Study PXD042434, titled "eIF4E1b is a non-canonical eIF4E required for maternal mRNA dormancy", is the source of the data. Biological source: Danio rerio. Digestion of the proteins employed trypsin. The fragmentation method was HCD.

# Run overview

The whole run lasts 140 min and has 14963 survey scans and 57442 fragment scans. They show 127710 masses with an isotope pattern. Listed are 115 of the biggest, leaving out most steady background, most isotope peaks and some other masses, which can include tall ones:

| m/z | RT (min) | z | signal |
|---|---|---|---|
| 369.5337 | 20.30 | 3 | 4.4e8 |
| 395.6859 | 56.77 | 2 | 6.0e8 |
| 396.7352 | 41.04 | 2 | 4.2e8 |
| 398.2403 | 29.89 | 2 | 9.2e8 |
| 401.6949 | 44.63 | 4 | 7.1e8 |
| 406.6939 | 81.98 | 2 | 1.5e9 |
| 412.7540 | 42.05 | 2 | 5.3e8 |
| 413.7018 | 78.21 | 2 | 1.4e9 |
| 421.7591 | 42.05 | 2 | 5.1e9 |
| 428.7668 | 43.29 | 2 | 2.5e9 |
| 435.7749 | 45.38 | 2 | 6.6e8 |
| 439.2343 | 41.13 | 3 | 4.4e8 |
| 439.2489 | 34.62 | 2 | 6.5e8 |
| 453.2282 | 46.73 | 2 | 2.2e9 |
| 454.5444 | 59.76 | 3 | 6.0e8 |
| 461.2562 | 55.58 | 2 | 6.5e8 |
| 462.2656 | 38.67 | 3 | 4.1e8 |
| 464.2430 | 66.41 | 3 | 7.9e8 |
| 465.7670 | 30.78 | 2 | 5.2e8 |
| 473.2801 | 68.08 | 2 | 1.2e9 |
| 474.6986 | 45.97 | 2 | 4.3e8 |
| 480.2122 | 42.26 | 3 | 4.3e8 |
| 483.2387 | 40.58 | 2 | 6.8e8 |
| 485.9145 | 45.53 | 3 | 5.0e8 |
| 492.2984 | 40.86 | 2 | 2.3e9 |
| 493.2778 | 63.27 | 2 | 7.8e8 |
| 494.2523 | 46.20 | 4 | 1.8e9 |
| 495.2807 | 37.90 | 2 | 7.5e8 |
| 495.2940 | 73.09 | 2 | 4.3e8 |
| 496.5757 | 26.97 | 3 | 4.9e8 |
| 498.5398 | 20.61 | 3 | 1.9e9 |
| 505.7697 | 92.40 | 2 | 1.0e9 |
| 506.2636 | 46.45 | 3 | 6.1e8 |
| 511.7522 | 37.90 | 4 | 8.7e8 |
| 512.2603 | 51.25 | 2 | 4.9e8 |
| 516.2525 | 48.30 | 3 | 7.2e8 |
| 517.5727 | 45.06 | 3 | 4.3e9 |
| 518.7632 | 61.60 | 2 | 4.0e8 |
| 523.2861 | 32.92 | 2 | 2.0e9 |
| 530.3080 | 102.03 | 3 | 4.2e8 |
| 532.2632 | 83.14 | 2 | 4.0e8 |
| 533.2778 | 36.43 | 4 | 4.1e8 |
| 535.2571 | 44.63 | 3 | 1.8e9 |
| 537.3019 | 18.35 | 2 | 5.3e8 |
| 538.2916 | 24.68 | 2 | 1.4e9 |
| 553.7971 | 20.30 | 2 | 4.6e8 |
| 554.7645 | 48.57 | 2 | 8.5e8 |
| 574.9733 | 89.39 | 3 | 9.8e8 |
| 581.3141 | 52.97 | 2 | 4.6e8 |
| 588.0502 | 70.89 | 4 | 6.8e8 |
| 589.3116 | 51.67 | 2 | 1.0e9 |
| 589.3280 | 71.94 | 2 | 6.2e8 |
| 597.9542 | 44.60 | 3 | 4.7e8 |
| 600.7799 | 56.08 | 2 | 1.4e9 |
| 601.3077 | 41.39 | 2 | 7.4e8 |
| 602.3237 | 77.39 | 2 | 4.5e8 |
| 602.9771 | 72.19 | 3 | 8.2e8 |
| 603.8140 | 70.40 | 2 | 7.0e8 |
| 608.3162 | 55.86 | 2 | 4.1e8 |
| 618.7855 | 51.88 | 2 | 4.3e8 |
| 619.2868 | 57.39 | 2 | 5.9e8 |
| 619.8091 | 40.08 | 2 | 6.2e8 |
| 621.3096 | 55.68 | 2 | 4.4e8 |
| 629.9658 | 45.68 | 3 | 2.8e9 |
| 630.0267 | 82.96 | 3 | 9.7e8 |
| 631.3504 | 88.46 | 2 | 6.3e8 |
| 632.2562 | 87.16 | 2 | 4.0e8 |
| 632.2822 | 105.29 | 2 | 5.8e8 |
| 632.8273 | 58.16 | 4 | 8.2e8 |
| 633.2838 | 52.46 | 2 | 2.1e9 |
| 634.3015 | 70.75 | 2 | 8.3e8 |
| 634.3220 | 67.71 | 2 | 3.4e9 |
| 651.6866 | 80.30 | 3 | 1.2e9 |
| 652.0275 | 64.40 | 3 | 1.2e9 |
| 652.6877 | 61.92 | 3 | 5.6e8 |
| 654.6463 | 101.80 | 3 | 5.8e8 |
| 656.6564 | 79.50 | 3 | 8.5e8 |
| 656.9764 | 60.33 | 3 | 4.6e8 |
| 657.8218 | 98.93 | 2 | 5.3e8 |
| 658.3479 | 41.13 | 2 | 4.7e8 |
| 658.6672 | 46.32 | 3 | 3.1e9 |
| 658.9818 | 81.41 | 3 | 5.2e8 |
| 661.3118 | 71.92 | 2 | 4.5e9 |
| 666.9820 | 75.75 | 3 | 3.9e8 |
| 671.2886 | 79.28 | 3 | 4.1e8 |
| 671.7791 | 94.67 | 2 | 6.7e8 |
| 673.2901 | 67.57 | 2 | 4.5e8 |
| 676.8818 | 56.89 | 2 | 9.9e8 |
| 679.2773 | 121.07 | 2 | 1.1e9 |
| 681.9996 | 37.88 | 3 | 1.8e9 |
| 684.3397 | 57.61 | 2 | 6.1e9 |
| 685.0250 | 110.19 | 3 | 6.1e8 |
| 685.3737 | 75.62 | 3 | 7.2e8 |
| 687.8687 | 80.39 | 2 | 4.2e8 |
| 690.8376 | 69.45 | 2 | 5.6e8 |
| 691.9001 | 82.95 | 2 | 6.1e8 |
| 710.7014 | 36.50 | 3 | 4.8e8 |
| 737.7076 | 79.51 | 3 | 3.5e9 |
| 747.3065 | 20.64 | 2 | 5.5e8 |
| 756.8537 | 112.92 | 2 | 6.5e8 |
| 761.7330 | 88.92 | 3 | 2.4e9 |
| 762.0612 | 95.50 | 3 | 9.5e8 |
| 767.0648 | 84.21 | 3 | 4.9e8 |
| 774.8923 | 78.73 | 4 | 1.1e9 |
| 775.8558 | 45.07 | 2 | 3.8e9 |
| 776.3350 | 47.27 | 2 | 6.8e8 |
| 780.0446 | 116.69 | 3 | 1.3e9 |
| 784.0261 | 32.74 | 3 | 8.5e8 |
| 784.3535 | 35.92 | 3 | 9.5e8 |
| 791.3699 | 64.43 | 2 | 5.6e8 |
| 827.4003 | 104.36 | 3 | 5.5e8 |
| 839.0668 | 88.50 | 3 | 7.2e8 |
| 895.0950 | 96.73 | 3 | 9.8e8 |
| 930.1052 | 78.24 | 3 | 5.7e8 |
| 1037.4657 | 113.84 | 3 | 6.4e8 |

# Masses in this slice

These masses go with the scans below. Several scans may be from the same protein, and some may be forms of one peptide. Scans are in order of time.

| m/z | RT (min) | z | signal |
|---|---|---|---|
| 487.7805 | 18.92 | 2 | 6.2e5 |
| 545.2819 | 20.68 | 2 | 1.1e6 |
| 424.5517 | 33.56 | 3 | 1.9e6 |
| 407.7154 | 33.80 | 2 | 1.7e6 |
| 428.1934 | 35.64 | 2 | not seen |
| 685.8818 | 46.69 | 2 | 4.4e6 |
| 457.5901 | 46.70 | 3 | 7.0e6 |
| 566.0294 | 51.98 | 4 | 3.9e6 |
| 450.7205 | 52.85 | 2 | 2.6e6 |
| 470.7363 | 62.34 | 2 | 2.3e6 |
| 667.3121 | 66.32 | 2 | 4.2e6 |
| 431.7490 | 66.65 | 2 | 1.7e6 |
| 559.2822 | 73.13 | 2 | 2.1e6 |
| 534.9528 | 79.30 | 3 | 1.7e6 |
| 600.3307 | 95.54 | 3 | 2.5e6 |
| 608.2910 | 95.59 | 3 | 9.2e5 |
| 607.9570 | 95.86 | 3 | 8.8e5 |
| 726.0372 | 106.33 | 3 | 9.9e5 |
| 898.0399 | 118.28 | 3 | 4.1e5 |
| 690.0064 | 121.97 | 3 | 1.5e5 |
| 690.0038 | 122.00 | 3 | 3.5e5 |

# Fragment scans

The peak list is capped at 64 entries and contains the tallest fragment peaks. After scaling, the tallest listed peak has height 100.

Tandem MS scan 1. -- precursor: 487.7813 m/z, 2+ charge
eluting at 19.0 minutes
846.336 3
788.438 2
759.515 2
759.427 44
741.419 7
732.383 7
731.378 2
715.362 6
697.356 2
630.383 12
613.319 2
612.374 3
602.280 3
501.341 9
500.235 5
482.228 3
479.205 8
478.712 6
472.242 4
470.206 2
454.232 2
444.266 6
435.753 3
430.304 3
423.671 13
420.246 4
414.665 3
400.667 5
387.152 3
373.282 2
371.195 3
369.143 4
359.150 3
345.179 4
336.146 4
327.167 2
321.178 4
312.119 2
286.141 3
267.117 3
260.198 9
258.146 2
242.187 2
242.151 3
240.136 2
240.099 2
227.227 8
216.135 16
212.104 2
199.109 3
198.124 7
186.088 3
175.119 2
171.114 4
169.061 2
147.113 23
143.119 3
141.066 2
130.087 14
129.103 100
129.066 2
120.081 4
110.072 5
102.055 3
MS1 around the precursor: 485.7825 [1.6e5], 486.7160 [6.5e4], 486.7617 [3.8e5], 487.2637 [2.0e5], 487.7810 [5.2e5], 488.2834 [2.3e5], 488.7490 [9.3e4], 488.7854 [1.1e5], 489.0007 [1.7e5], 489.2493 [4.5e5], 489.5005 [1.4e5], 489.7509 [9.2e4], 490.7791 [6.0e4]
Peak identities: 147.11 -> y1 +K; 260.20 -> y2 +L; 373.28 -> y3 +L; 430.30 -> y4 +G; 501.34 -> y5 +A; 630.38 -> y6 +E; 759.43 -> y7 +E; 444.27 -> y8++ +K; 216.14 -> b2 +SK; 345.18 -> b3 +E; 602.28 -> b6 +EAG; 715.36 -> b7 +L; 129.10 -> y1-H2O; 130.09 -> y1-NH3; 242.19 -> y2-H2O; 612.37 -> y6-H2O; 741.42 -> y7-H2O; 435.75 -> y8-NH3++; 198.12 -> b2-H2O; 199.11 -> b2-NH3; 327.17 -> b3-H2O; 697.36 -> b7-H2O; 129.07 -> internal-AG; 143.12 -> internal-GL-CO; 171.11 -> internal-GL; 240.14 -> internal-KE-H2O; 242.15 -> internal-AGL; 258.15 -> internal-KE; 371.20 -> internal-EAGL; 387.15 -> internal-EEAG; 102.06 -> immonium E
Peptide call: SKEEAGLLK
Probability correct: 99%

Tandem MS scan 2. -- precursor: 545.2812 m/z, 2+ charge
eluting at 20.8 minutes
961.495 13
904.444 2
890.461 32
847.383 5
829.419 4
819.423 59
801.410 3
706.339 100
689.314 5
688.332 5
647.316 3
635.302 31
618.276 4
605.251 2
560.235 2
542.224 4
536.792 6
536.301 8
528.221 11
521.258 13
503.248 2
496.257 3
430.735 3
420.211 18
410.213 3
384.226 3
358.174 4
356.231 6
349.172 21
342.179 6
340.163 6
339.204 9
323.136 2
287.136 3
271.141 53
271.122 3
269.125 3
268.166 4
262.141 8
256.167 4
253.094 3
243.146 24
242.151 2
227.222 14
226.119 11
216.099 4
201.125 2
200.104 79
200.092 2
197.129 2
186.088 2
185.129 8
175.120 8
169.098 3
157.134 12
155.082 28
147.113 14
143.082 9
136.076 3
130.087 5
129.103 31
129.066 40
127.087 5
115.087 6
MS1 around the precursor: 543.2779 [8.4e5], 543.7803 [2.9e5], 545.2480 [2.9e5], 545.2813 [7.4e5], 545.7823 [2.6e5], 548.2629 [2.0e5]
Peak identities: 147.11 -> y1 +K; 262.14 -> y2 +D; 349.17 -> y3 +S; 420.21 -> y4 +A; 521.26 -> y5 +T; 635.30 -> y6 +N; 706.34 -> y7 +A; 819.42 -> y8 +I; 410.21 -> y8++; 890.46 -> y9 +A; 961.50 -> y10 +A; 129.07 -> b2 +GA; 200.10 -> b3 +A; 271.14 -> b4 +A; 384.23 -> b5 +I; 129.10 -> y1-H2O; 130.09 -> y1-NH3; 503.25 -> y5-H2O; 618.28 -> y6-NH3; 688.33 -> y7-H2O; 689.31 -> y7-NH3; 801.41 -> y8-H2O; 243.15 -> a4; 356.23 -> a5; 115.09 -> internal-AA-CO; 143.08 -> internal-AA; 157.13 -> internal-AI-CO; 185.13 -> internal-AI; 186.09 -> internal-AN; 216.10 -> internal-NT; 256.17 -> internal-AAI; 269.13 -> internal-ANT-H2O; 287.14 -> internal-ANT; 358.17 -> internal-ANTA
Peptide call: GAAAIANTASDK
Probability correct: 99%

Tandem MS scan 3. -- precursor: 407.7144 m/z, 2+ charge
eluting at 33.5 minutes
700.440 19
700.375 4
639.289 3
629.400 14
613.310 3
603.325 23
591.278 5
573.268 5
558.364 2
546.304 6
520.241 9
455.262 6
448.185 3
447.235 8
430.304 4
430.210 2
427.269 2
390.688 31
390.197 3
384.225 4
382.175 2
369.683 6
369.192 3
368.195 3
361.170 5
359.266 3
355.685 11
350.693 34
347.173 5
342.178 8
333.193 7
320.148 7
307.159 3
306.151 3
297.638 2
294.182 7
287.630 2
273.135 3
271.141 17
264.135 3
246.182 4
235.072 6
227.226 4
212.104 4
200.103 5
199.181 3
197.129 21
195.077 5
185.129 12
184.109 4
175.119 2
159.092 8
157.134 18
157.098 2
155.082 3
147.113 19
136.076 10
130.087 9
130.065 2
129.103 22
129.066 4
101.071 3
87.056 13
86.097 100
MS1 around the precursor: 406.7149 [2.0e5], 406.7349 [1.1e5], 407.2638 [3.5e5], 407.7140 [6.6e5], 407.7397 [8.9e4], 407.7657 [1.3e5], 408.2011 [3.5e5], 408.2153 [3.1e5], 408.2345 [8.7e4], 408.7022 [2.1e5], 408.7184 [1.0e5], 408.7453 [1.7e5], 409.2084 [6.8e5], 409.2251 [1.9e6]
Peak identities: 147.11 -> y1 +K; 333.19 -> y2 +W; 447.24 -> y3 +N; 546.30 -> y4 +V; 603.33 -> y5 +G; 700.38 -> y6 +P; 350.69 -> y6++; 212.10 -> b2 +NP; 368.20 -> b4 +GV; 129.10 -> y1-H2O; 130.09 -> y1-NH3; 430.21 -> y3-NH3; 342.18 -> y6-NH3++; 195.08 -> b2-NH3; 87.06 -> a1; 184.11 -> a2; 271.14 -> internal-GVN; 159.09 -> immonium W
Peptide call: NPGVNWK
Probability correct: 99%

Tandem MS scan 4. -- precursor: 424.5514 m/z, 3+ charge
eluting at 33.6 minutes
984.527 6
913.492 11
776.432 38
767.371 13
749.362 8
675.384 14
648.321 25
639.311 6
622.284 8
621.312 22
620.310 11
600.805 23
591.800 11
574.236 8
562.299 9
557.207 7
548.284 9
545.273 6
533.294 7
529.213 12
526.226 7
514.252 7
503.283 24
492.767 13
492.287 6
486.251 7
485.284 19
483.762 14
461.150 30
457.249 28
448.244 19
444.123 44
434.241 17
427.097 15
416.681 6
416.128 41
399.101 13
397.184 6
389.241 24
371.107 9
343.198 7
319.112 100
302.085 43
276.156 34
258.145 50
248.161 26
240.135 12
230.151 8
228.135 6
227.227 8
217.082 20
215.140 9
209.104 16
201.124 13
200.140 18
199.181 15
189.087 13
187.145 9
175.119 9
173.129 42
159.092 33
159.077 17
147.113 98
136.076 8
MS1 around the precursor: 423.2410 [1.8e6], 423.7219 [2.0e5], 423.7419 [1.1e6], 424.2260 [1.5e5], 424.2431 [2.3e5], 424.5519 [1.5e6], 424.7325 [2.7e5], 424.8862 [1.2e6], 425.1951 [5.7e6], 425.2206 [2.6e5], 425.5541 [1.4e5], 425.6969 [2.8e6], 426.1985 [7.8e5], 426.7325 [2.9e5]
Peak identities: 147.11 -> y1 +K; 248.16 -> y2 +T; 434.24 -> y3 +W; 562.30 -> y4 +Q; 675.38 -> y5 +L; 776.43 -> y6 +T; 913.49 -> y7 +H; 457.25 -> y7++; 984.53 -> y8 +A; 492.77 -> y8++; 600.81 -> y10++ +SE; 159.08 -> b2 +AS; 230.15 -> y2-H2O; 545.27 -> y4-NH3; 448.24 -> y7-H2O++; 483.76 -> y8-H2O++; 548.28 -> y9-H2O++; 591.80 -> y10-H2O++; 343.20 -> internal-TLQ; 159.09 -> immonium W
Peptide call: ASEAHTLQWTK
Probability correct: 99%

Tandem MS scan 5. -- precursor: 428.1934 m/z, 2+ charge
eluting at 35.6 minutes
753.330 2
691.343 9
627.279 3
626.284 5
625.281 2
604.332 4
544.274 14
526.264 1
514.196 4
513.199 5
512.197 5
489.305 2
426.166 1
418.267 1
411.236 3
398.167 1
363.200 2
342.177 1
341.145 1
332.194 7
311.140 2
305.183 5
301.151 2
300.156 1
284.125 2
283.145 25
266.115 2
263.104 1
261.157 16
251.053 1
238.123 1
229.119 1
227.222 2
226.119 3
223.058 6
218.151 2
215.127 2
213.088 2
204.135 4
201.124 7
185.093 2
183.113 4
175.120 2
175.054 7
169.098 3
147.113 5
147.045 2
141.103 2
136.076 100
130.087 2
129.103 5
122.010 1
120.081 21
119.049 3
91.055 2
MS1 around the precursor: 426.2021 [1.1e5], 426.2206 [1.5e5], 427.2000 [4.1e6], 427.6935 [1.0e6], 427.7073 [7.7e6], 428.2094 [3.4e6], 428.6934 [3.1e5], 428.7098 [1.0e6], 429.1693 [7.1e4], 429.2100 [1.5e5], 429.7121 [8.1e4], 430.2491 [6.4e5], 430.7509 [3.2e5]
Peak identities: no assignments
Peptide call: unknown

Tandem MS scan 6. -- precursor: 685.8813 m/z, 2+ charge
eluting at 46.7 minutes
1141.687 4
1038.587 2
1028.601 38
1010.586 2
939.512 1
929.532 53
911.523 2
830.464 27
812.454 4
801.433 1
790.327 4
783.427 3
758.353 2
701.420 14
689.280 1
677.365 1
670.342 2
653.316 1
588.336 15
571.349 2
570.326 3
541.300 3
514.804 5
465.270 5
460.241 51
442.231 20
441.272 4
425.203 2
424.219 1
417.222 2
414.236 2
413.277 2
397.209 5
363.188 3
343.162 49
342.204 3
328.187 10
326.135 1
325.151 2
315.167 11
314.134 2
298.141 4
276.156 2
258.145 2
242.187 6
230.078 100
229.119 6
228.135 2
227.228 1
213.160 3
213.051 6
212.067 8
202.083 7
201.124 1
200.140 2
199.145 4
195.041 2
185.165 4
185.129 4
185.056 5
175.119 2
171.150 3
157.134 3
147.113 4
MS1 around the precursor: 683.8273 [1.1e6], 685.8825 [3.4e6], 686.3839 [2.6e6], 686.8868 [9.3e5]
Peak identities: 147.11 -> y1 +K; 276.16 -> y2 +E; 363.19 -> y3 +S; 460.24 -> y4 +P; 588.34 -> y5 +K; 701.42 -> y6 +I; 830.46 -> y7 +E; 929.53 -> y8 +V; 465.27 -> y8++; 1028.60 -> y9 +V; 514.80 -> y9++; 1141.69 -> y10 +I; 571.35 -> y10++; 230.08 -> b2 +DN; 343.16 -> b3 +I; 442.23 -> b4 +V; 541.30 -> b5 +V; 670.34 -> b6 +E; 783.43 -> b7 +I; 911.52 -> b8 +K; 258.15 -> y2-H2O; 570.33 -> y5-H2O; 812.45 -> y7-H2O; 1010.59 -> y9-H2O; 212.07 -> b2-H2O; 213.05 -> b2-NH3; 325.15 -> b3-H2O; 326.14 -> b3-NH3; 424.22 -> b4-H2O; 425.20 -> b4-NH3; 653.32 -> b6-NH3; 202.08 -> a2; 315.17 -> a3; 414.24 -> a4; 677.37 -> precursor-NH3++; 171.15 -> internal-VV-CO; 185.17 -> internal-IV-CO; 199.15 -> internal-VV; 200.14 -> internal-NI-CO; 201.12 -> internal-VE-CO; 213.16 -> internal-IV; 228.14 -> internal-NI; 229.12 -> internal-VE; 242.19 -> internal-IK; 314.13 -> internal-PSE; 328.19 -> internal-VVE; 342.20 -> internal-VEI; 441.27 -> internal-IVVE
Peptide call: DNIVVEIKPSEK
Probability correct: 99%

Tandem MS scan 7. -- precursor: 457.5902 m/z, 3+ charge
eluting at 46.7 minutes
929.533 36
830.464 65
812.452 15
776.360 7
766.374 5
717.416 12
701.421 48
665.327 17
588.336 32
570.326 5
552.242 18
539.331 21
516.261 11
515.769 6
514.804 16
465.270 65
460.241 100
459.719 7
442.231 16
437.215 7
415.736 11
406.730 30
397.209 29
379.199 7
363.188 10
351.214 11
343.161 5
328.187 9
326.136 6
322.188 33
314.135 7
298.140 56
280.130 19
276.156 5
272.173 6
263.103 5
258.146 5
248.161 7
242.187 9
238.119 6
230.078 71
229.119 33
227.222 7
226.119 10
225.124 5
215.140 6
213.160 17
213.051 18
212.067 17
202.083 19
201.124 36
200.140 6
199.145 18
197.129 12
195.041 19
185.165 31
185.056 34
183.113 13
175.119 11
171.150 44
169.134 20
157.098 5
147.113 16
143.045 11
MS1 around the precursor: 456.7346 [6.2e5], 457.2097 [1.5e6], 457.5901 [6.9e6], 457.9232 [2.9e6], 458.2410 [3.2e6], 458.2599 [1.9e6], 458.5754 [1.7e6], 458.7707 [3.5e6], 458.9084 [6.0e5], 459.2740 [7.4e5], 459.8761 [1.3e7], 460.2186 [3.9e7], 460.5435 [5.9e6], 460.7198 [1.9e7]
Same neutral mass as scan 6, in a different charge state and at about the same time. Shared peaks include that scan's y3, y4, y5, y6, y7, y8, y8++ and y9++.
Peak identities: 147.11 -> y1 +K; 276.16 -> y2 +E; 363.19 -> y3 +S; 460.24 -> y4 +P; 588.34 -> y5 +K; 701.42 -> y6 +I; 351.21 -> y6++; 830.46 -> y7 +E; 415.74 -> y7++; 929.53 -> y8 +V; 465.27 -> y8++; 514.80 -> y9++ +V; 230.08 -> b2 +DN; 343.16 -> b3 +I; 442.23 -> b4 +V; 258.15 -> y2-H2O; 570.33 -> y5-H2O; 812.45 -> y7-H2O; 406.73 -> y7-H2O++; 212.07 -> b2-H2O; 213.05 -> b2-NH3; 326.14 -> b3-NH3; 202.08 -> a2; 171.15 -> internal-VV-CO; 185.17 -> internal-IV-CO; 199.15 -> internal-VV; 201.12 -> internal-VE-CO; 213.16 -> internal-IV; 229.12 -> internal-VE; 242.19 -> internal-IK; 314.14 -> internal-PSE; 328.19 -> internal-VVE
Peptide call: DNIVVEIKPSEK
Probability correct: 99%

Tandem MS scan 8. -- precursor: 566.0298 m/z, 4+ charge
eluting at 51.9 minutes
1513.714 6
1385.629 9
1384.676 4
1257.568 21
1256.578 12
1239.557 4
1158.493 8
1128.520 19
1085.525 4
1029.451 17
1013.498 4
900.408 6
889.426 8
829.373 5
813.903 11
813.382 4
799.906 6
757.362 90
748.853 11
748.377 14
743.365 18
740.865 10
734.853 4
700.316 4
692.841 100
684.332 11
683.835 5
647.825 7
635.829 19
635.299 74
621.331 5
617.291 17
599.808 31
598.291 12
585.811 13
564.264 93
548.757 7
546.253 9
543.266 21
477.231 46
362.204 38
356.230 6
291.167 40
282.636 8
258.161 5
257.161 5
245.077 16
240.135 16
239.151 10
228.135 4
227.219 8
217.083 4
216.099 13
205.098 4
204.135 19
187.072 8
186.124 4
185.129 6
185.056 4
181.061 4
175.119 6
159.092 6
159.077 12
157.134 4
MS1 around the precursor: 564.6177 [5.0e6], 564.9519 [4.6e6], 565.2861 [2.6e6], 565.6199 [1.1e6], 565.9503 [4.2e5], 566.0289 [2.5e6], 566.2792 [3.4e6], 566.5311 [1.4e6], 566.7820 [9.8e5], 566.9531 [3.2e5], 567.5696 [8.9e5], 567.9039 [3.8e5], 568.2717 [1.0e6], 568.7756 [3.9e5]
Peak identities: no assignments
Peptide call: unknown

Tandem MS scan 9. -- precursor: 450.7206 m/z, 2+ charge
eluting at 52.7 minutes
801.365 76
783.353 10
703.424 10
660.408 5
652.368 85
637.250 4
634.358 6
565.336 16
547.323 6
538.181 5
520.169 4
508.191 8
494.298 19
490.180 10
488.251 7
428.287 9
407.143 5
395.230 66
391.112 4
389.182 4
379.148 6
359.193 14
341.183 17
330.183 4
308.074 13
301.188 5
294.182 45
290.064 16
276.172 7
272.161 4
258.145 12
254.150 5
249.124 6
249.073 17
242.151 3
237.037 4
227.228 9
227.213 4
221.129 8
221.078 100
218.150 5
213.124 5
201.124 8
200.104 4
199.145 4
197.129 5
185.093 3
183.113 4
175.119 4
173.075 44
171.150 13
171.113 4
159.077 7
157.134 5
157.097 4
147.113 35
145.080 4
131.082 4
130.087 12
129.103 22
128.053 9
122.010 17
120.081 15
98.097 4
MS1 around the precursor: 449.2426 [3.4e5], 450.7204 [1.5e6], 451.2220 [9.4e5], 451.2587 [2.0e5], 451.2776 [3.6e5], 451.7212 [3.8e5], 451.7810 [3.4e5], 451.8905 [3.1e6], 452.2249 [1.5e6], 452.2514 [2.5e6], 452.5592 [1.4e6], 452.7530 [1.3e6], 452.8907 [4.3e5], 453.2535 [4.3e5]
Peak identities: 147.11 -> y1 +K; 294.18 -> y2 +F; 395.23 -> y3 +T; 494.30 -> y4 +V; 565.34 -> y5 +A; 652.37 -> y6 +S; 801.37 -> y7 +C[+45.9877]; 249.07 -> b2 +VC[+45.9877]; 407.14 -> b4 +SA; 129.10 -> y1-H2O; 130.09 -> y1-NH3; 276.17 -> y2-H2O; 547.32 -> y5-H2O; 634.36 -> y6-H2O; 783.35 -> y7-H2O; 221.08 -> a2; 379.15 -> a4; 131.08 -> internal-SA-CO; 159.08 -> internal-SA; 171.11 -> internal-AV; 183.11 -> internal-VT-H2O; 201.12 -> internal-VT; 221.13 -> internal-TF-CO; 237.04 -> internal-C[+45.9877]S; 249.12 -> internal-TF; 254.15 -> internal-AVT-H2O; 258.15 -> internal-SAV; 272.16 -> internal-AVT; 290.06 -> internal-C[+45.9877]SA-H2O; 308.07 -> internal-C[+45.9877]SA; 359.19 -> internal-SAVT; 120.08 -> immonium F
Peptide call: VC[+45.9877]SAVTFK
Probability correct: 90%

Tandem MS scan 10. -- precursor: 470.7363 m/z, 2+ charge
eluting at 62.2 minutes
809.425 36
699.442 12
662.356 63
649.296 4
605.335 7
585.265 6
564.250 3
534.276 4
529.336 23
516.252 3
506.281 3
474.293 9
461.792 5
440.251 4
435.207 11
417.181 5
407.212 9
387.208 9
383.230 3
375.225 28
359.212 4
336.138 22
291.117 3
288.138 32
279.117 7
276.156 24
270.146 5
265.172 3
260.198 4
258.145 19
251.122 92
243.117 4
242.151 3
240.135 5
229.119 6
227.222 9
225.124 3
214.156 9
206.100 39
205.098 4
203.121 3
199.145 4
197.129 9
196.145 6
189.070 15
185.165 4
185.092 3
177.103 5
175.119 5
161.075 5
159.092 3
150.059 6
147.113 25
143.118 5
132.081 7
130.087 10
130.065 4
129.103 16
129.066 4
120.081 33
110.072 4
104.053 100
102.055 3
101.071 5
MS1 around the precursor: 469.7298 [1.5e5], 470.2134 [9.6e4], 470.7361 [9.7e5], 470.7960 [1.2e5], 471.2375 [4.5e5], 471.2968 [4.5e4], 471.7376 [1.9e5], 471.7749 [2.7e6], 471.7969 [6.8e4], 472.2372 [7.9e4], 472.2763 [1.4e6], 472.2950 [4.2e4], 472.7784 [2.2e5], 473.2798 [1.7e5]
Peak identities: 147.11 -> y1 +K; 276.16 -> y2 +E; 375.23 -> y3 +V; 474.29 -> y4 +V; 605.34 -> y5 +M; 662.36 -> y6 +G; 809.43 -> y7 +F; 279.12 -> b2 +MF; 336.14 -> b3 +G; 129.10 -> y1-H2O; 130.09 -> y1-NH3; 258.15 -> y2-H2O; 251.12 -> a2; 161.08 -> internal-GM-CO; 177.10 -> internal-FG-CO; 189.07 -> internal-GM; 199.15 -> internal-VV; 205.10 -> internal-FG; 229.12 -> internal-VE; 288.14 -> internal-GMV; 387.21 -> internal-GMVV; 435.21 -> internal-FGMV; 102.06 -> immonium E; 104.05 -> immonium M; 120.08 -> immonium F
Peptide call: MFGMVVEK
Probability correct: 99%

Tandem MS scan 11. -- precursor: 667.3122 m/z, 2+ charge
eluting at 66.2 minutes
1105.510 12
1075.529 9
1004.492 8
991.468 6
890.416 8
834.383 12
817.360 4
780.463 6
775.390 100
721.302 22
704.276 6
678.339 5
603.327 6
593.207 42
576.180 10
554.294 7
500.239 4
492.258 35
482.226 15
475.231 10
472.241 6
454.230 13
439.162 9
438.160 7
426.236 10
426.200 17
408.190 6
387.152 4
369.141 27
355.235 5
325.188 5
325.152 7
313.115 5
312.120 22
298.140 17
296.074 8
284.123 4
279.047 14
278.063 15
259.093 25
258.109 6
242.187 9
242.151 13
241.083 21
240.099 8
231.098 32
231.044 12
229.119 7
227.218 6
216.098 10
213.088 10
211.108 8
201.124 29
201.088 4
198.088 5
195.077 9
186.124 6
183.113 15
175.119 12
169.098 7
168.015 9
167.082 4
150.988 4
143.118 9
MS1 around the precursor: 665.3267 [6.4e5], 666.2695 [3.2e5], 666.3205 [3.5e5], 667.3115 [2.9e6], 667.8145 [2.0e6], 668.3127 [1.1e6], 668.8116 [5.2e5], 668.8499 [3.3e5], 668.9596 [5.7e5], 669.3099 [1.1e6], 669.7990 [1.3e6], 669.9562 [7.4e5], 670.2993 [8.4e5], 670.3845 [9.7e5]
Peak identities: 168.02 -> y1 +C[+45.9877]; 296.07 -> y2 +Q; 593.21 -> y5 +PAE; 721.30 -> y6 +K; 834.38 -> y7 +L; 1004.49 -> y9 +GL; 1075.53 -> y10 +A; 259.09 -> b2 +EE; 387.15 -> b4 +AG; 500.24 -> b5 +L; 278.06 -> y2-H2O; 279.05 -> y2-NH3; 576.18 -> y5-NH3; 704.28 -> y6-NH3; 817.36 -> y7-NH3; 241.08 -> b2-H2O; 312.12 -> b3-H2O; 369.14 -> b4-H2O; 482.23 -> b5-H2O; 231.10 -> a2; 472.24 -> a5; 240.10 -> internal-EAG-H2O; 242.15 -> internal-AGL; 258.11 -> internal-EAG; 298.14 -> internal-PAE; 355.24 -> internal-AGLL; 426.20 -> internal-PAEQ; 426.24 -> internal-KPAE
Peptide call: EEAGLLKPAEQC[+45.9877]
Probability correct: 90%

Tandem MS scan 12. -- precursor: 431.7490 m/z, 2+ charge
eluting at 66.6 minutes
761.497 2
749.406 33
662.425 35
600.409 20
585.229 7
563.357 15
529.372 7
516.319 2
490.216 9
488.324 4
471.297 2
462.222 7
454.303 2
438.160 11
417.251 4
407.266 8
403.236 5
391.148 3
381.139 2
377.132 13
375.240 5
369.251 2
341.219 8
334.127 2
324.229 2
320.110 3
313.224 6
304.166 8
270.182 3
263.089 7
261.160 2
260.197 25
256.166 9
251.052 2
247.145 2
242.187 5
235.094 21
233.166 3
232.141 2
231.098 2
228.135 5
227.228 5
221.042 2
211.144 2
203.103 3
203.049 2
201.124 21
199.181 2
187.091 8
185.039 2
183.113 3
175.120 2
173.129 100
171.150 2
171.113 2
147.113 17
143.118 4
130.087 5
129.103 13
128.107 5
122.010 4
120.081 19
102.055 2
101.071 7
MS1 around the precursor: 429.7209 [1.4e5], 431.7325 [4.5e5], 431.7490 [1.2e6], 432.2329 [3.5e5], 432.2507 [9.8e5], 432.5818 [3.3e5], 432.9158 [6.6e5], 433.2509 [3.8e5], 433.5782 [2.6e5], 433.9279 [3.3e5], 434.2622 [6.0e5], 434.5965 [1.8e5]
Peak identities: 147.11 -> y1 +K; 260.20 -> y2 +I; 529.37 -> y5 +VGI; 600.41 -> y6 +A; 749.41 -> y7 +C[+45.9877]; 263.09 -> b2 +IC[+45.9877]; 334.13 -> b3 +A; 490.22 -> b5 +VG; 129.10 -> y1-H2O; 130.09 -> y1-NH3; 242.19 -> y2-H2O; 235.09 -> a2; 462.22 -> a5; 228.14 -> internal-AVG; 270.18 -> internal-VGI; 320.11 -> internal-C[+45.9877]AV; 341.22 -> internal-AVGI; 377.13 -> internal-C[+45.9877]AVG
Peptide call: IC[+45.9877]AVGIIK
Probability correct: 90%
Probable co-eluting peptide: TVVGVFLK, 2+, precursor 431.77. Ions: 201.12 -> b2; 407.27 -> y3; 563.36 -> y5; 662.43 -> y6; 761.50 -> y7

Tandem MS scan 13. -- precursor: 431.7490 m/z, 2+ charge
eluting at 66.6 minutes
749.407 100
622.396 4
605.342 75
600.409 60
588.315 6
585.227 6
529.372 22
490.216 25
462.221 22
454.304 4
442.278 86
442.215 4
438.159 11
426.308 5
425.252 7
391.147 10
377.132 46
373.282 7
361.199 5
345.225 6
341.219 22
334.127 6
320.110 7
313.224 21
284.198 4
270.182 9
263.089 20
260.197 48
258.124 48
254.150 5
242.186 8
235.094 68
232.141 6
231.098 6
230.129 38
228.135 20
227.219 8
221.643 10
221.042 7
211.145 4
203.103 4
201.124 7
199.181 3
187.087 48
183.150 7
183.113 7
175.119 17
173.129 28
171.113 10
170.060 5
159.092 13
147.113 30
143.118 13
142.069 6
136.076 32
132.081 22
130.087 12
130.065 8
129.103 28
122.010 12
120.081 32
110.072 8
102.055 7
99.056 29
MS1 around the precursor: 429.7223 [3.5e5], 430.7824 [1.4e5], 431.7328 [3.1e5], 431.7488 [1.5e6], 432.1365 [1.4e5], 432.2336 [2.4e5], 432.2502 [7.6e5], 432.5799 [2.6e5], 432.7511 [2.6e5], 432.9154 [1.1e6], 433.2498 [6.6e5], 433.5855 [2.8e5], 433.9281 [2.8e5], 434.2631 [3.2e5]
The same precursor as scan 12 and at about the same time. The peaks in common include scan 12's b2, b3, b5, y1, y2, y5, y6 and y7.
Peak identities: 147.11 -> y1 +K; 260.20 -> y2 +I; 373.28 -> y3 +I; 529.37 -> y5 +VG; 600.41 -> y6 +A; 749.41 -> y7 +C[+45.9877]; 263.09 -> b2 +IC[+45.9877]; 334.13 -> b3 +A; 490.22 -> b5 +VG; 129.10 -> y1-H2O; 130.09 -> y1-NH3; 242.19 -> y2-H2O; 235.09 -> a2; 462.22 -> a5; 228.14 -> internal-AVG; 270.18 -> internal-VGI; 284.20 -> internal-GII; 320.11 -> internal-C[+45.9877]AV; 341.22 -> internal-AVGI; 377.13 -> internal-C[+45.9877]AVG
Peptide call: IC[+45.9877]AVGIIK
Probability correct: 90%

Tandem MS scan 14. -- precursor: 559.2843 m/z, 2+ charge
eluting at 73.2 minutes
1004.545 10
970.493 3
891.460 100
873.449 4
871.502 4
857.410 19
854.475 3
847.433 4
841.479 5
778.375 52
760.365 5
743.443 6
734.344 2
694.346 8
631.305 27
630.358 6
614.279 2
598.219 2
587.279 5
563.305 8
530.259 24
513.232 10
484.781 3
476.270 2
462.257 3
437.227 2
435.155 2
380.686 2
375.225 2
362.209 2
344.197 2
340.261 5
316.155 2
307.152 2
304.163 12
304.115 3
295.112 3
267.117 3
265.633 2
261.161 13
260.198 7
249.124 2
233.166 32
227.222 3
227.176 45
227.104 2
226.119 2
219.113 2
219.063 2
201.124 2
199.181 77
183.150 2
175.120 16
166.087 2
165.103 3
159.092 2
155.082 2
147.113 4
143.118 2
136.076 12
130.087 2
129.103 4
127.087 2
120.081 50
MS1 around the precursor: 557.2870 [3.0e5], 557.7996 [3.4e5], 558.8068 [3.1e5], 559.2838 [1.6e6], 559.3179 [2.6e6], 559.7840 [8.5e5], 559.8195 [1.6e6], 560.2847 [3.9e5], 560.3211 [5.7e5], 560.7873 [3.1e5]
Peak identities: 147.11 -> y1 +K; 260.20 -> y2 +L; 375.23 -> y3 +D; 462.26 -> y4 +S; 563.31 -> y5 +T; 694.35 -> y6 +M; 857.41 -> y7 +Y; 970.49 -> y8 +L; 261.16 -> b2 +FL; 129.10 -> y1-H2O; 130.09 -> y1-NH3; 233.17 -> a2; 304.12 -> internal-TSD; 435.16 -> internal-MTSD; 120.08 -> immonium F; 136.08 -> immonium Y
Peptide call: FLYMTSDLK
Probability correct: 99%

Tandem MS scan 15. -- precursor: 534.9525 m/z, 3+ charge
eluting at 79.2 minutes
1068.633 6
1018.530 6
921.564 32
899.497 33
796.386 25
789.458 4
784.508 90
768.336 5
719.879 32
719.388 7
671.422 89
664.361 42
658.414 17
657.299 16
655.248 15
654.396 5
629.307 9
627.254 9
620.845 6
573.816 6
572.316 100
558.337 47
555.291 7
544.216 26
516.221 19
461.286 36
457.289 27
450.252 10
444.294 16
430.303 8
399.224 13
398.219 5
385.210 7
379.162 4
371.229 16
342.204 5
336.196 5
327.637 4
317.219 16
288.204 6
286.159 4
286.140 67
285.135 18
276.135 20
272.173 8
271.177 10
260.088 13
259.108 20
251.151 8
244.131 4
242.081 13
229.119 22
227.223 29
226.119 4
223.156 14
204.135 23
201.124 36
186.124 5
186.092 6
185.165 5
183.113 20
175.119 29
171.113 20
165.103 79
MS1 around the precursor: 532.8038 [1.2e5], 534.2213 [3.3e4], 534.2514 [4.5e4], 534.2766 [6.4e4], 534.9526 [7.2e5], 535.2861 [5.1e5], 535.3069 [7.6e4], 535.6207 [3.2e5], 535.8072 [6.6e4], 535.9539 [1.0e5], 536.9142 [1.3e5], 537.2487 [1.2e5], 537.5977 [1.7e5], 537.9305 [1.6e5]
Peak identities: 175.12 -> y1 +R; 288.20 -> y2 +L; 444.29 -> y4 +GV; 558.34 -> y5 +N; 671.42 -> y6 +I; 784.51 -> y7 +I; 921.56 -> y8 +H; 461.29 -> y8++; 1068.63 -> y9 +F; 620.85 -> y11++ +GD; 664.36 -> y12++ +S; 276.14 -> b2 +FQ; 271.18 -> y2-NH3; 654.40 -> y6-NH3; 719.39 -> y13-H2O++; 719.88 -> y13-NH3++; 259.11 -> b2-NH3; 260.09 -> internal-SGD; 398.22 -> internal-FHI
Peptide call: FQSGDFHIINGVLR
Probability correct: 99%

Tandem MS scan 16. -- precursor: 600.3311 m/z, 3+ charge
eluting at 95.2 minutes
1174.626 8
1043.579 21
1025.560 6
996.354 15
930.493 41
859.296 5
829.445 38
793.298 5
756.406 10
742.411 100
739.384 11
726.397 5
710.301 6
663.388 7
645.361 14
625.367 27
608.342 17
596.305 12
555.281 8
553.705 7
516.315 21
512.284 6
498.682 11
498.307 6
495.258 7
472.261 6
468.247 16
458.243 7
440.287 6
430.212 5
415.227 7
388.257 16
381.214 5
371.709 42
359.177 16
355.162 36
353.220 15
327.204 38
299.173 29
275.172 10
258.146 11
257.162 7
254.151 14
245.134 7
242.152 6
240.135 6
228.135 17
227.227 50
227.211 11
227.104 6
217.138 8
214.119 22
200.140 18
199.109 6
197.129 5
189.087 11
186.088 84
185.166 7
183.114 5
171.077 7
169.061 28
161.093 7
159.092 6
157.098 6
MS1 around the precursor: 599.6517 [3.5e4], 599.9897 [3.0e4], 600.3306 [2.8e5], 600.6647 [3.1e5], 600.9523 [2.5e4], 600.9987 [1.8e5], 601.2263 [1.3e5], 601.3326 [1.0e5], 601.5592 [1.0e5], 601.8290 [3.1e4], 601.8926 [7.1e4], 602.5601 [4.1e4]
Peak identities: 275.17 -> y2 +QK; 388.26 -> y3 +I; 516.32 -> y4 +Q; 645.36 -> y5 +E; 742.41 -> y6 +P; 371.71 -> y6++; 829.45 -> y7 +S; 415.23 -> y7++; 930.49 -> y8 +T; 1043.58 -> y9 +L; 1174.63 -> y10 +M; 186.09 -> b2 +AN; 299.17 -> b3 +I; 512.28 -> b5 +VN; 625.37 -> b6 +L; 756.41 -> b7 +M; 257.16 -> y2-H2O; 258.15 -> y2-NH3; 498.31 -> y4-H2O; 1025.56 -> y9-H2O; 169.06 -> b2-NH3; 381.21 -> b4-NH3; 495.26 -> b5-NH3; 608.34 -> b6-NH3; 739.38 -> b7-NH3; 161.09 -> internal-TS-CO; 171.08 -> internal-TS-H2O; 189.09 -> internal-TS; 199.11 -> internal-PE-CO; 200.14 -> internal-NI-CO; 214.12 -> internal-VN; 217.14 -> internal-LM-CO; 227.10 -> internal-PE; 228.14 -> internal-NI; 242.15 -> internal-QI; 245.13 -> internal-LM; 327.20 -> internal-NIV; 355.16 -> internal-PEQ; 359.18 -> internal-NLM; 440.29 -> internal-IVNL; 458.24 -> internal-VNLM; 468.25 -> internal-PEQI; 472.26 -> internal-NLML; 596.31 -> internal-PEQIQ
Peptide call: ANIVNLMLTSPEQIQK
Probability correct: 99%

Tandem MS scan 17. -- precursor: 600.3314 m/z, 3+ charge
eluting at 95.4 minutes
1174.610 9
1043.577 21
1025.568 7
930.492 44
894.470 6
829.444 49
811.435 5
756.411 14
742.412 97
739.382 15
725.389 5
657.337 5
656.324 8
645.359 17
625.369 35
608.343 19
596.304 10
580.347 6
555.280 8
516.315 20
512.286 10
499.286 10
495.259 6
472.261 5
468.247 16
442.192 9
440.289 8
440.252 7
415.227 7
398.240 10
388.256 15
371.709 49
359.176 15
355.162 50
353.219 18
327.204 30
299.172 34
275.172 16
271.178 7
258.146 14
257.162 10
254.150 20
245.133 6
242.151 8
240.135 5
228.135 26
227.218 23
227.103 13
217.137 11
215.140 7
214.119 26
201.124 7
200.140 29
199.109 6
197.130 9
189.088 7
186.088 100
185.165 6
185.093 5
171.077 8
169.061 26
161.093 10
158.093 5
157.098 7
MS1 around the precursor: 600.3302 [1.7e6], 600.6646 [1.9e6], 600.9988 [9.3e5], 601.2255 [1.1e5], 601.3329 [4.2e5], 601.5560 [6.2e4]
Same precursor as scan 16 and at about the same time. Shared peaks include that scan's y5, y6, y6++, y7, y7++, y8, y9 and y10.
Peak identities: 275.17 -> y2 +QK; 388.26 -> y3 +I; 516.32 -> y4 +Q; 645.36 -> y5 +E; 742.41 -> y6 +P; 371.71 -> y6++; 829.44 -> y7 +S; 415.23 -> y7++; 930.49 -> y8 +T; 1043.58 -> y9 +L; 1174.61 -> y10 +M; 186.09 -> b2 +AN; 299.17 -> b3 +I; 398.24 -> b4 +V; 512.29 -> b5 +N; 625.37 -> b6 +L; 756.41 -> b7 +M; 257.16 -> y2-H2O; 258.15 -> y2-NH3; 499.29 -> y4-NH3; 725.39 -> y6-NH3; 811.44 -> y7-H2O; 1025.57 -> y9-H2O; 169.06 -> b2-NH3; 495.26 -> b5-NH3; 608.34 -> b6-NH3; 739.38 -> b7-NH3; 158.09 -> a2; 271.18 -> a3; 157.10 -> internal-SP-CO; 161.09 -> internal-TS-CO; 171.08 -> internal-TS-H2O; 185.09 -> internal-SP; 189.09 -> internal-TS; 197.13 -> internal-LT-H2O; 199.11 -> internal-PE-CO; 200.14 -> internal-NI-CO; 214.12 -> internal-VN; 215.14 -> internal-LT; 217.14 -> internal-LM-CO; 227.10 -> internal-PE; 228.14 -> internal-NI; 242.15 -> internal-QI; 245.13 -> internal-LM; 327.20 -> internal-NIV; 355.16 -> internal-PEQ; 359.18 -> internal-NLM; 440.29 -> internal-IVNL; 442.19 -> internal-SPEQ; 468.25 -> internal-PEQI; 472.26 -> internal-NLML; 596.30 -> internal-PEQIQ
Peptide call: ANIVNLMLTSPEQIQK
Probability correct: 99%

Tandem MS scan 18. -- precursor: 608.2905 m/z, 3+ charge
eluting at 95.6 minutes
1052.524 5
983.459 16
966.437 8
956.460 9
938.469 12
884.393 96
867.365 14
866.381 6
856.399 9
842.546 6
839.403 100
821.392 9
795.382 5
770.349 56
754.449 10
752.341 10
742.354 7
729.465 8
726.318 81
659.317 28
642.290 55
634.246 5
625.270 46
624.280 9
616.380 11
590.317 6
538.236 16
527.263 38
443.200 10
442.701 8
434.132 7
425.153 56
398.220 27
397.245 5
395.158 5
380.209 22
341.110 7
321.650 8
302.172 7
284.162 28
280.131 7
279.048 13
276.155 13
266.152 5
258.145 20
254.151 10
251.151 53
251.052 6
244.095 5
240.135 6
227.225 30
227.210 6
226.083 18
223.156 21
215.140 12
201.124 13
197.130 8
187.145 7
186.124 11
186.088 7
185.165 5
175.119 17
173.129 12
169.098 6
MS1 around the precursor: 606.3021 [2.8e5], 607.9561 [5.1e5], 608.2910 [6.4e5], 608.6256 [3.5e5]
Peak identities: 276.16 -> y2 +EK; 425.15 -> y3 +C[+45.9877]; 538.24 -> y4 +I; 625.27 -> y5 +S; 726.32 -> y6 +T; 839.40 -> y7 +L; 938.47 -> y8 +V; 1052.52 -> y9 +N; 251.15 -> b2 +HL; 398.22 -> b3 +F; 527.26 -> b4 +E; 642.29 -> b5 +D; 321.65 -> b5++; 770.35 -> b6 +Q; 884.39 -> b7 +N; 442.70 -> b7++; 983.46 -> b8 +V; 258.15 -> y2-H2O; 821.39 -> y7-H2O; 380.21 -> b3-H2O; 624.28 -> b5-H2O; 752.34 -> b6-H2O; 866.38 -> b7-H2O; 867.37 -> b7-NH3; 966.44 -> b8-NH3; 223.16 -> a2; 742.35 -> a6; 856.40 -> a7; 173.13 -> internal-SI-CO; 187.15 -> internal-LT-CO; 197.13 -> internal-LT-H2O; 201.12 -> internal-SI; 215.14 -> internal-LT; 244.10 -> internal-DQ; 251.05 -> internal-C[+45.9877]E-CO; 279.05 -> internal-C[+45.9877]E; 284.16 -> internal-LTS-H2O; 302.17 -> internal-LTS; 443.20 -> b7++ 13C
Peptide call: HLFEDQNVLTSIC[+45.9877]EK at M+1
Probability correct: 90%

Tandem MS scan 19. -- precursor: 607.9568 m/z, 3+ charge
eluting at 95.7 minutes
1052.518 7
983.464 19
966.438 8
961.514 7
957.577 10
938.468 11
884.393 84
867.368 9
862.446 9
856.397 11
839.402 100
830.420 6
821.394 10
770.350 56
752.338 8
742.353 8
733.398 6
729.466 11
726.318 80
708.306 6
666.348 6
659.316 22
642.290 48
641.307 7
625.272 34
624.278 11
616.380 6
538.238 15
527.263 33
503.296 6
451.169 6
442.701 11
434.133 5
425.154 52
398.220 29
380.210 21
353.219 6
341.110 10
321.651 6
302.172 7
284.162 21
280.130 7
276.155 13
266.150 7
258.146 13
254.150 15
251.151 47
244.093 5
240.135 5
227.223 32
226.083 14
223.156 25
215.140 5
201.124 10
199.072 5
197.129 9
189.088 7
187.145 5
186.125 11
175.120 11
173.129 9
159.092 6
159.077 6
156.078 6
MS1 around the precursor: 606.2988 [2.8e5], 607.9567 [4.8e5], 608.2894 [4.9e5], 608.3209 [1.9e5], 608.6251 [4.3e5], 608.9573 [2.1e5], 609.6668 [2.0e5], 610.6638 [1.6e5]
Peak identities: 276.16 -> y2 +EK; 425.15 -> y3 +C[+45.9877]; 538.24 -> y4 +I; 625.27 -> y5 +S; 726.32 -> y6 +T; 839.40 -> y7 +L; 938.47 -> y8 +V; 1052.52 -> y9 +N; 251.15 -> b2 +HL; 398.22 -> b3 +F; 527.26 -> b4 +E; 642.29 -> b5 +D; 321.65 -> b5++; 770.35 -> b6 +Q; 884.39 -> b7 +N; 442.70 -> b7++; 983.46 -> b8 +V; 258.15 -> y2-H2O; 708.31 -> y6-H2O; 821.39 -> y7-H2O; 380.21 -> b3-H2O; 624.28 -> b5-H2O; 752.34 -> b6-H2O; 867.37 -> b7-NH3; 966.44 -> b8-NH3; 223.16 -> a2; 742.35 -> a6; 856.40 -> a7; 173.13 -> internal-SI-CO; 187.15 -> internal-LT-CO; 189.09 -> internal-TS; 197.13 -> internal-LT-H2O; 201.12 -> internal-SI; 215.14 -> internal-LT; 244.09 -> internal-DQ; 284.16 -> internal-LTS-H2O; 302.17 -> internal-LTS; 451.17 -> internal-TSIC[+45.9877]
Peptide call: HLFEDQNVLTSIC[+45.9877]EK
Probability correct: 90%

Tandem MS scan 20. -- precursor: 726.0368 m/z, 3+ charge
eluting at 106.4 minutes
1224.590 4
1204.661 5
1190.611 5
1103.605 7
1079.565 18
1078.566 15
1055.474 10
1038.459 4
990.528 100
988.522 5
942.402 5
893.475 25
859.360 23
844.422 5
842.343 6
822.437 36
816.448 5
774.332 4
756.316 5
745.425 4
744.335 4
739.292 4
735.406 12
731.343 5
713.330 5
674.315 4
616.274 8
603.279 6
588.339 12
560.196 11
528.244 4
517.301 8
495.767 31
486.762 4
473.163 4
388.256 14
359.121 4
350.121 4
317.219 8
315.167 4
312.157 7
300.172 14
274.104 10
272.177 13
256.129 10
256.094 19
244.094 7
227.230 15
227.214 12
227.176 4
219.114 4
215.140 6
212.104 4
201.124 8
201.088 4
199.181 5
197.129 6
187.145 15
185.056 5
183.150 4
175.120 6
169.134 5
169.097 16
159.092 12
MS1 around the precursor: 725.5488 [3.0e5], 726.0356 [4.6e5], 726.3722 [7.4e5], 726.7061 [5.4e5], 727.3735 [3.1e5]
Peak identities: 317.22 -> y3 +GLK; 388.26 -> y4 +A; 517.30 -> y5 +E; 588.34 -> y6 +A; 735.41 -> y7 +F; 822.44 -> y8 +S; 893.48 -> y9 +A; 990.53 -> y10 +P; 495.77 -> y10++; 1103.61 -> y11 +L; 1204.66 -> y12 +T; 300.17 -> b2 +IW; 616.27 -> b5 +SND; 744.34 -> b6 +Q; 859.36 -> b7 +D; 486.76 -> y10-H2O++; 1055.47 -> b9-H2O; 272.18 -> a2; 169.10 -> internal-PA; 187.15 -> internal-IT-CO; 197.13 -> internal-IT-H2O; 201.09 -> internal-AE; 215.14 -> internal-IT; 219.11 -> internal-FA; 244.09 -> internal-DQ; 256.13 -> internal-PAS; 359.12 -> internal-DQD; 473.16 -> internal-NDQD; 603.28 -> internal-PASFAE; 159.09 -> immonium W
Peptide call: IWSNDQDITLPASFAEAGLK
Probability correct: 99%

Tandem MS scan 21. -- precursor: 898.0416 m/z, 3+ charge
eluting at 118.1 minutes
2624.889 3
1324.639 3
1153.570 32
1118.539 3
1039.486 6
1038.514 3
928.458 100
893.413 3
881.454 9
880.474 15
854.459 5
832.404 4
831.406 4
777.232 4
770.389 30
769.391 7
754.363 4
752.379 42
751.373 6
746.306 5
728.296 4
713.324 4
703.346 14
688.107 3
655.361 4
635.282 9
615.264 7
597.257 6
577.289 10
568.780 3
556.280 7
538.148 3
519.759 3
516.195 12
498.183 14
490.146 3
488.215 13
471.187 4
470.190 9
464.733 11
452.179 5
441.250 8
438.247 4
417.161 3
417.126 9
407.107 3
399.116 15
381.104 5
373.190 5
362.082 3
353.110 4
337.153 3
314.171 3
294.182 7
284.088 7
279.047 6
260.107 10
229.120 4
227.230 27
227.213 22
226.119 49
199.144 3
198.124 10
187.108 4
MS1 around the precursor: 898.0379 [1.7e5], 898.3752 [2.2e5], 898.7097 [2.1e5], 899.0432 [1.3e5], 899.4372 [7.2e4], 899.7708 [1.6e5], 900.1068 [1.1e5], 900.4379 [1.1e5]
Peak identities: 294.18 -> y2 +FK; 441.25 -> y3 +F; 556.28 -> y4 +D; 703.35 -> y5 +F; 831.41 -> y6 +Q; 928.46 -> y7 +P; 464.73 -> y7++; 1153.57 -> y9 +PQ; 577.29 -> y9++; 1324.64 -> y11 +GN; 417.13 -> b4; 516.20 -> b5 +V; 615.26 -> b6 +V; 746.31 -> b7 +M; 1038.51 -> y8-H2O; 1039.49 -> y8-NH3; 519.76 -> y8-H2O++; 568.78 -> y9-NH3++; 284.09 -> b3-H2O; 399.12 -> b4-H2O; 498.18 -> b5-H2O; 597.26 -> b6-H2O; 728.30 -> b7-H2O; 198.12 -> internal-PQ-CO; 199.14 -> internal-VV; 226.12 -> internal-PQ; 260.11 -> internal-MQ; 279.05 -> internal-C[+45.9877]E; 314.17 -> internal-DVV; 373.19 -> internal-PQF; 407.11 -> internal-QC[+45.9877]E; 488.22 -> internal-PQFD; 538.15 -> internal-MQC[+45.9877]E; 635.28 -> internal-PQFDF; 713.32 -> internal-PQPQFD
Peptide call: EGDDVVMQC[+45.9877]ETDGNPQPQFDFFK
Probability correct: 90%

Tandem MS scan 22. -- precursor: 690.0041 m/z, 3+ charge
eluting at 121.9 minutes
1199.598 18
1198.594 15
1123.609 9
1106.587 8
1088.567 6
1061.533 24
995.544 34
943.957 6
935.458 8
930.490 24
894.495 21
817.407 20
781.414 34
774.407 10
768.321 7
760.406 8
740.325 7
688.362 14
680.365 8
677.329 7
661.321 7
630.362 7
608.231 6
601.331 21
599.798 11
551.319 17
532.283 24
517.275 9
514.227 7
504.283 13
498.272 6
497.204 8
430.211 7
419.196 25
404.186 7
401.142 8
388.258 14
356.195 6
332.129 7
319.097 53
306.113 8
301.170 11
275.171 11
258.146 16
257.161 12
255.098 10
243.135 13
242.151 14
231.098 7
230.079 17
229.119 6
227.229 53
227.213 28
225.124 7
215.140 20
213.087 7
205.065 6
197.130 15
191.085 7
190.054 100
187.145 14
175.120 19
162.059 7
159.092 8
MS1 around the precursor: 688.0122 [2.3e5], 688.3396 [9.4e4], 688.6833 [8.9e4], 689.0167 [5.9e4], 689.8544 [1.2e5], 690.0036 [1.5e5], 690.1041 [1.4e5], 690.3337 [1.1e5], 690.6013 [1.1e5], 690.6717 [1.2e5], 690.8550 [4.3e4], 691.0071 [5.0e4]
Peak identities: 275.17 -> y2 +QK; 388.26 -> y3 +L; 551.32 -> y4 +Y; 680.37 -> y5 +E; 781.41 -> y6 +T; 894.50 -> y7 +L; 995.54 -> y8 +T; 498.27 -> y8++; 1123.61 -> y9 +Q; 190.05 -> b1 +[+42.0106]-M[+15.9949]; 319.10 -> b2 +E; 257.16 -> y2-H2O; 258.15 -> y2-NH3; 1106.59 -> y9-NH3; 255.10 -> b2-CH4SO; 768.32 -> b7-CH4SO; 162.06 -> a1; 404.19 -> a3; 356.20 -> internal-NLQ; 401.14 -> internal-NDGN
Peptide call: [+42.0106]-M[+15.9949]ELNDGNLQTLTEYLQK
Probability correct: 99%
Probable co-eluting peptide: ITGM[+15.9949]LLEIDNSELLHMLESPESLR, 4+, precursor 689.85. Ions: 175.12 -> y1; 215.14 -> b2; 419.20 -> b4; 532.28 -> b5; 601.33 -> y5; 688.36 -> y6; 774.41 -> b7; 817.41 -> y7; 930.49 -> y8; 1061.53 -> y9; 1198.59 -> y10

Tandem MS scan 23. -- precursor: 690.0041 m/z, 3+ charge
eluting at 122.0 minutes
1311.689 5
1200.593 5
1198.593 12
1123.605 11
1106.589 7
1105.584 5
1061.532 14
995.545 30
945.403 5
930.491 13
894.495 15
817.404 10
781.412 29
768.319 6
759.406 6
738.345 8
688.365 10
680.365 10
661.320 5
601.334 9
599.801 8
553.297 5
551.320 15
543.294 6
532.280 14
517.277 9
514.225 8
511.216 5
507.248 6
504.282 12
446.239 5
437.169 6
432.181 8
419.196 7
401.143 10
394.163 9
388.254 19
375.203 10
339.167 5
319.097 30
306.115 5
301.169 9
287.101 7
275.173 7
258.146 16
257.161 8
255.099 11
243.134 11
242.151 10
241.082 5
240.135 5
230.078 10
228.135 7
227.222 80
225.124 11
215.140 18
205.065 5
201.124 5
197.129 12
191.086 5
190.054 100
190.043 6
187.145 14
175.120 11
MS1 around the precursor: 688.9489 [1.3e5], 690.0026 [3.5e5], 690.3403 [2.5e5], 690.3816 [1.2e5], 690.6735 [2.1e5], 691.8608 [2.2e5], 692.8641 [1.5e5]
Same precursor as scan 22 and at about the same time. Recurring here: scan 22's y2, y3, y4, y5, y6, y7, y8 and y9.
Peak identities: 275.17 -> y2 +QK; 388.25 -> y3 +L; 551.32 -> y4 +Y; 680.37 -> y5 +E; 781.41 -> y6 +T; 894.50 -> y7 +L; 995.55 -> y8 +T; 1123.61 -> y9 +Q; 190.05 -> b1 +[+42.0106]-M[+15.9949]; 319.10 -> b2 +E; 432.18 -> b3 +L; 945.40 -> b8; 257.16 -> y2-H2O; 258.15 -> y2-NH3; 1105.58 -> y9-H2O; 553.30 -> y9-H2O++; 255.10 -> b2-CH4SO; 768.32 -> b7-CH4SO; 287.10 -> internal-NDG; 394.16 -> internal-TEY; 401.14 -> internal-NDGN; 507.25 -> internal-LTEY
Peptide call: [+42.0106]-M[+15.9949]ELNDGNLQTLTEYLQK
Probability correct: 99%
Probable co-eluting peptide: ITGM[+15.9949]LLEIDNSELLHMLESPESLR, 4+, precursor 689.85. Ions: 175.12 -> y1; 215.14 -> b2; 419.20 -> b4; 504.28 -> y4; 532.28 -> b5; 601.33 -> y5; 688.37 -> y6; 817.40 -> y7; 930.49 -> y8; 1061.53 -> y9; 1198.59 -> y10

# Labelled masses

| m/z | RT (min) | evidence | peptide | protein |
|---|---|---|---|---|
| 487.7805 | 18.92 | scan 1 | SKEEAGLLK | bcam |
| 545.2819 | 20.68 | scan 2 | GAAAIANTASDK | cse1l |
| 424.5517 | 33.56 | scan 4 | ASEAHTLQWTK | bcam |
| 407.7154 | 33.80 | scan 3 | NPGVNWK | cse1l |
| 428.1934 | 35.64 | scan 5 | unassigned | - |
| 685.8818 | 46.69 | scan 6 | DNIVVEIKPSEK | bcam |
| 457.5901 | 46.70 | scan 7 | DNIVVEIKPSEK | bcam |
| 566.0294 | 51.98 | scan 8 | unassigned | - |
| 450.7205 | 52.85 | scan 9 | VC[+45.9877]SAVTFK | cse1l |
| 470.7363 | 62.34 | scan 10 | MFGMVVEK | cse1l |
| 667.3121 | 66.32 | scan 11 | EEAGLLKPAEQC[+45.9877] | bcam |
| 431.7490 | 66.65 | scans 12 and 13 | IC[+45.9877]AVGIIK | cse1l |
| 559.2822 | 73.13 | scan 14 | FLYMTSDLK | gstk1 |
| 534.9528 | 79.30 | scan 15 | FQSGDFHIINGVLR | cse1l |
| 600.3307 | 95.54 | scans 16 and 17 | ANIVNLMLTSPEQIQK | cse1l |
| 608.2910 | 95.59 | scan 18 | HLFEDQNVLTSIC[+45.9877]EK at M+1 | cse1l |
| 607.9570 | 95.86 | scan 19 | HLFEDQNVLTSIC[+45.9877]EK | cse1l |
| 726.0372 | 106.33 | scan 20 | IWSNDQDITLPASFAEAGLK | gstk1 |
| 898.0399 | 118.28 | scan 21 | EGDDVVMQC[+45.9877]ETDGNPQPQFDFFK | bcam |
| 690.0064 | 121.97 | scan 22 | [+42.0106]-M[+15.9949]ELNDGNLQTLTEYLQK | cse1l |
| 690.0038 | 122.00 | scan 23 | [+42.0106]-M[+15.9949]ELNDGNLQTLTEYLQK | cse1l |

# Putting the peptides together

- Scans 1, 4, 6, 7, 11 and 21: 5 peptides of Basal cell adhesion molecule isoform 1 precursor (bcam, A0AB13A3N4). These scans cover residues 269-291, 368-378 and 586-611 of its 611 residues.
- Scans 2, 3, 9, 10, 12, 13, 15, 16, 17, 18, 19, 22 and 23: 9 peptides of Exportin-2 (cse1l, Q7SZC2). These scans cover residues 1-17, 60-67, 94-109, 138-151, 332-346, 419-425, 715-726, 817-824 and 841-848 of its 971 residues.
- Scans 14 and 20: 2 peptides of Glutathione S-transferase kappa 1 (gstk1, A0AB32T2G0). These scans cover residues 63-71 and 128-147 of its 398 residues.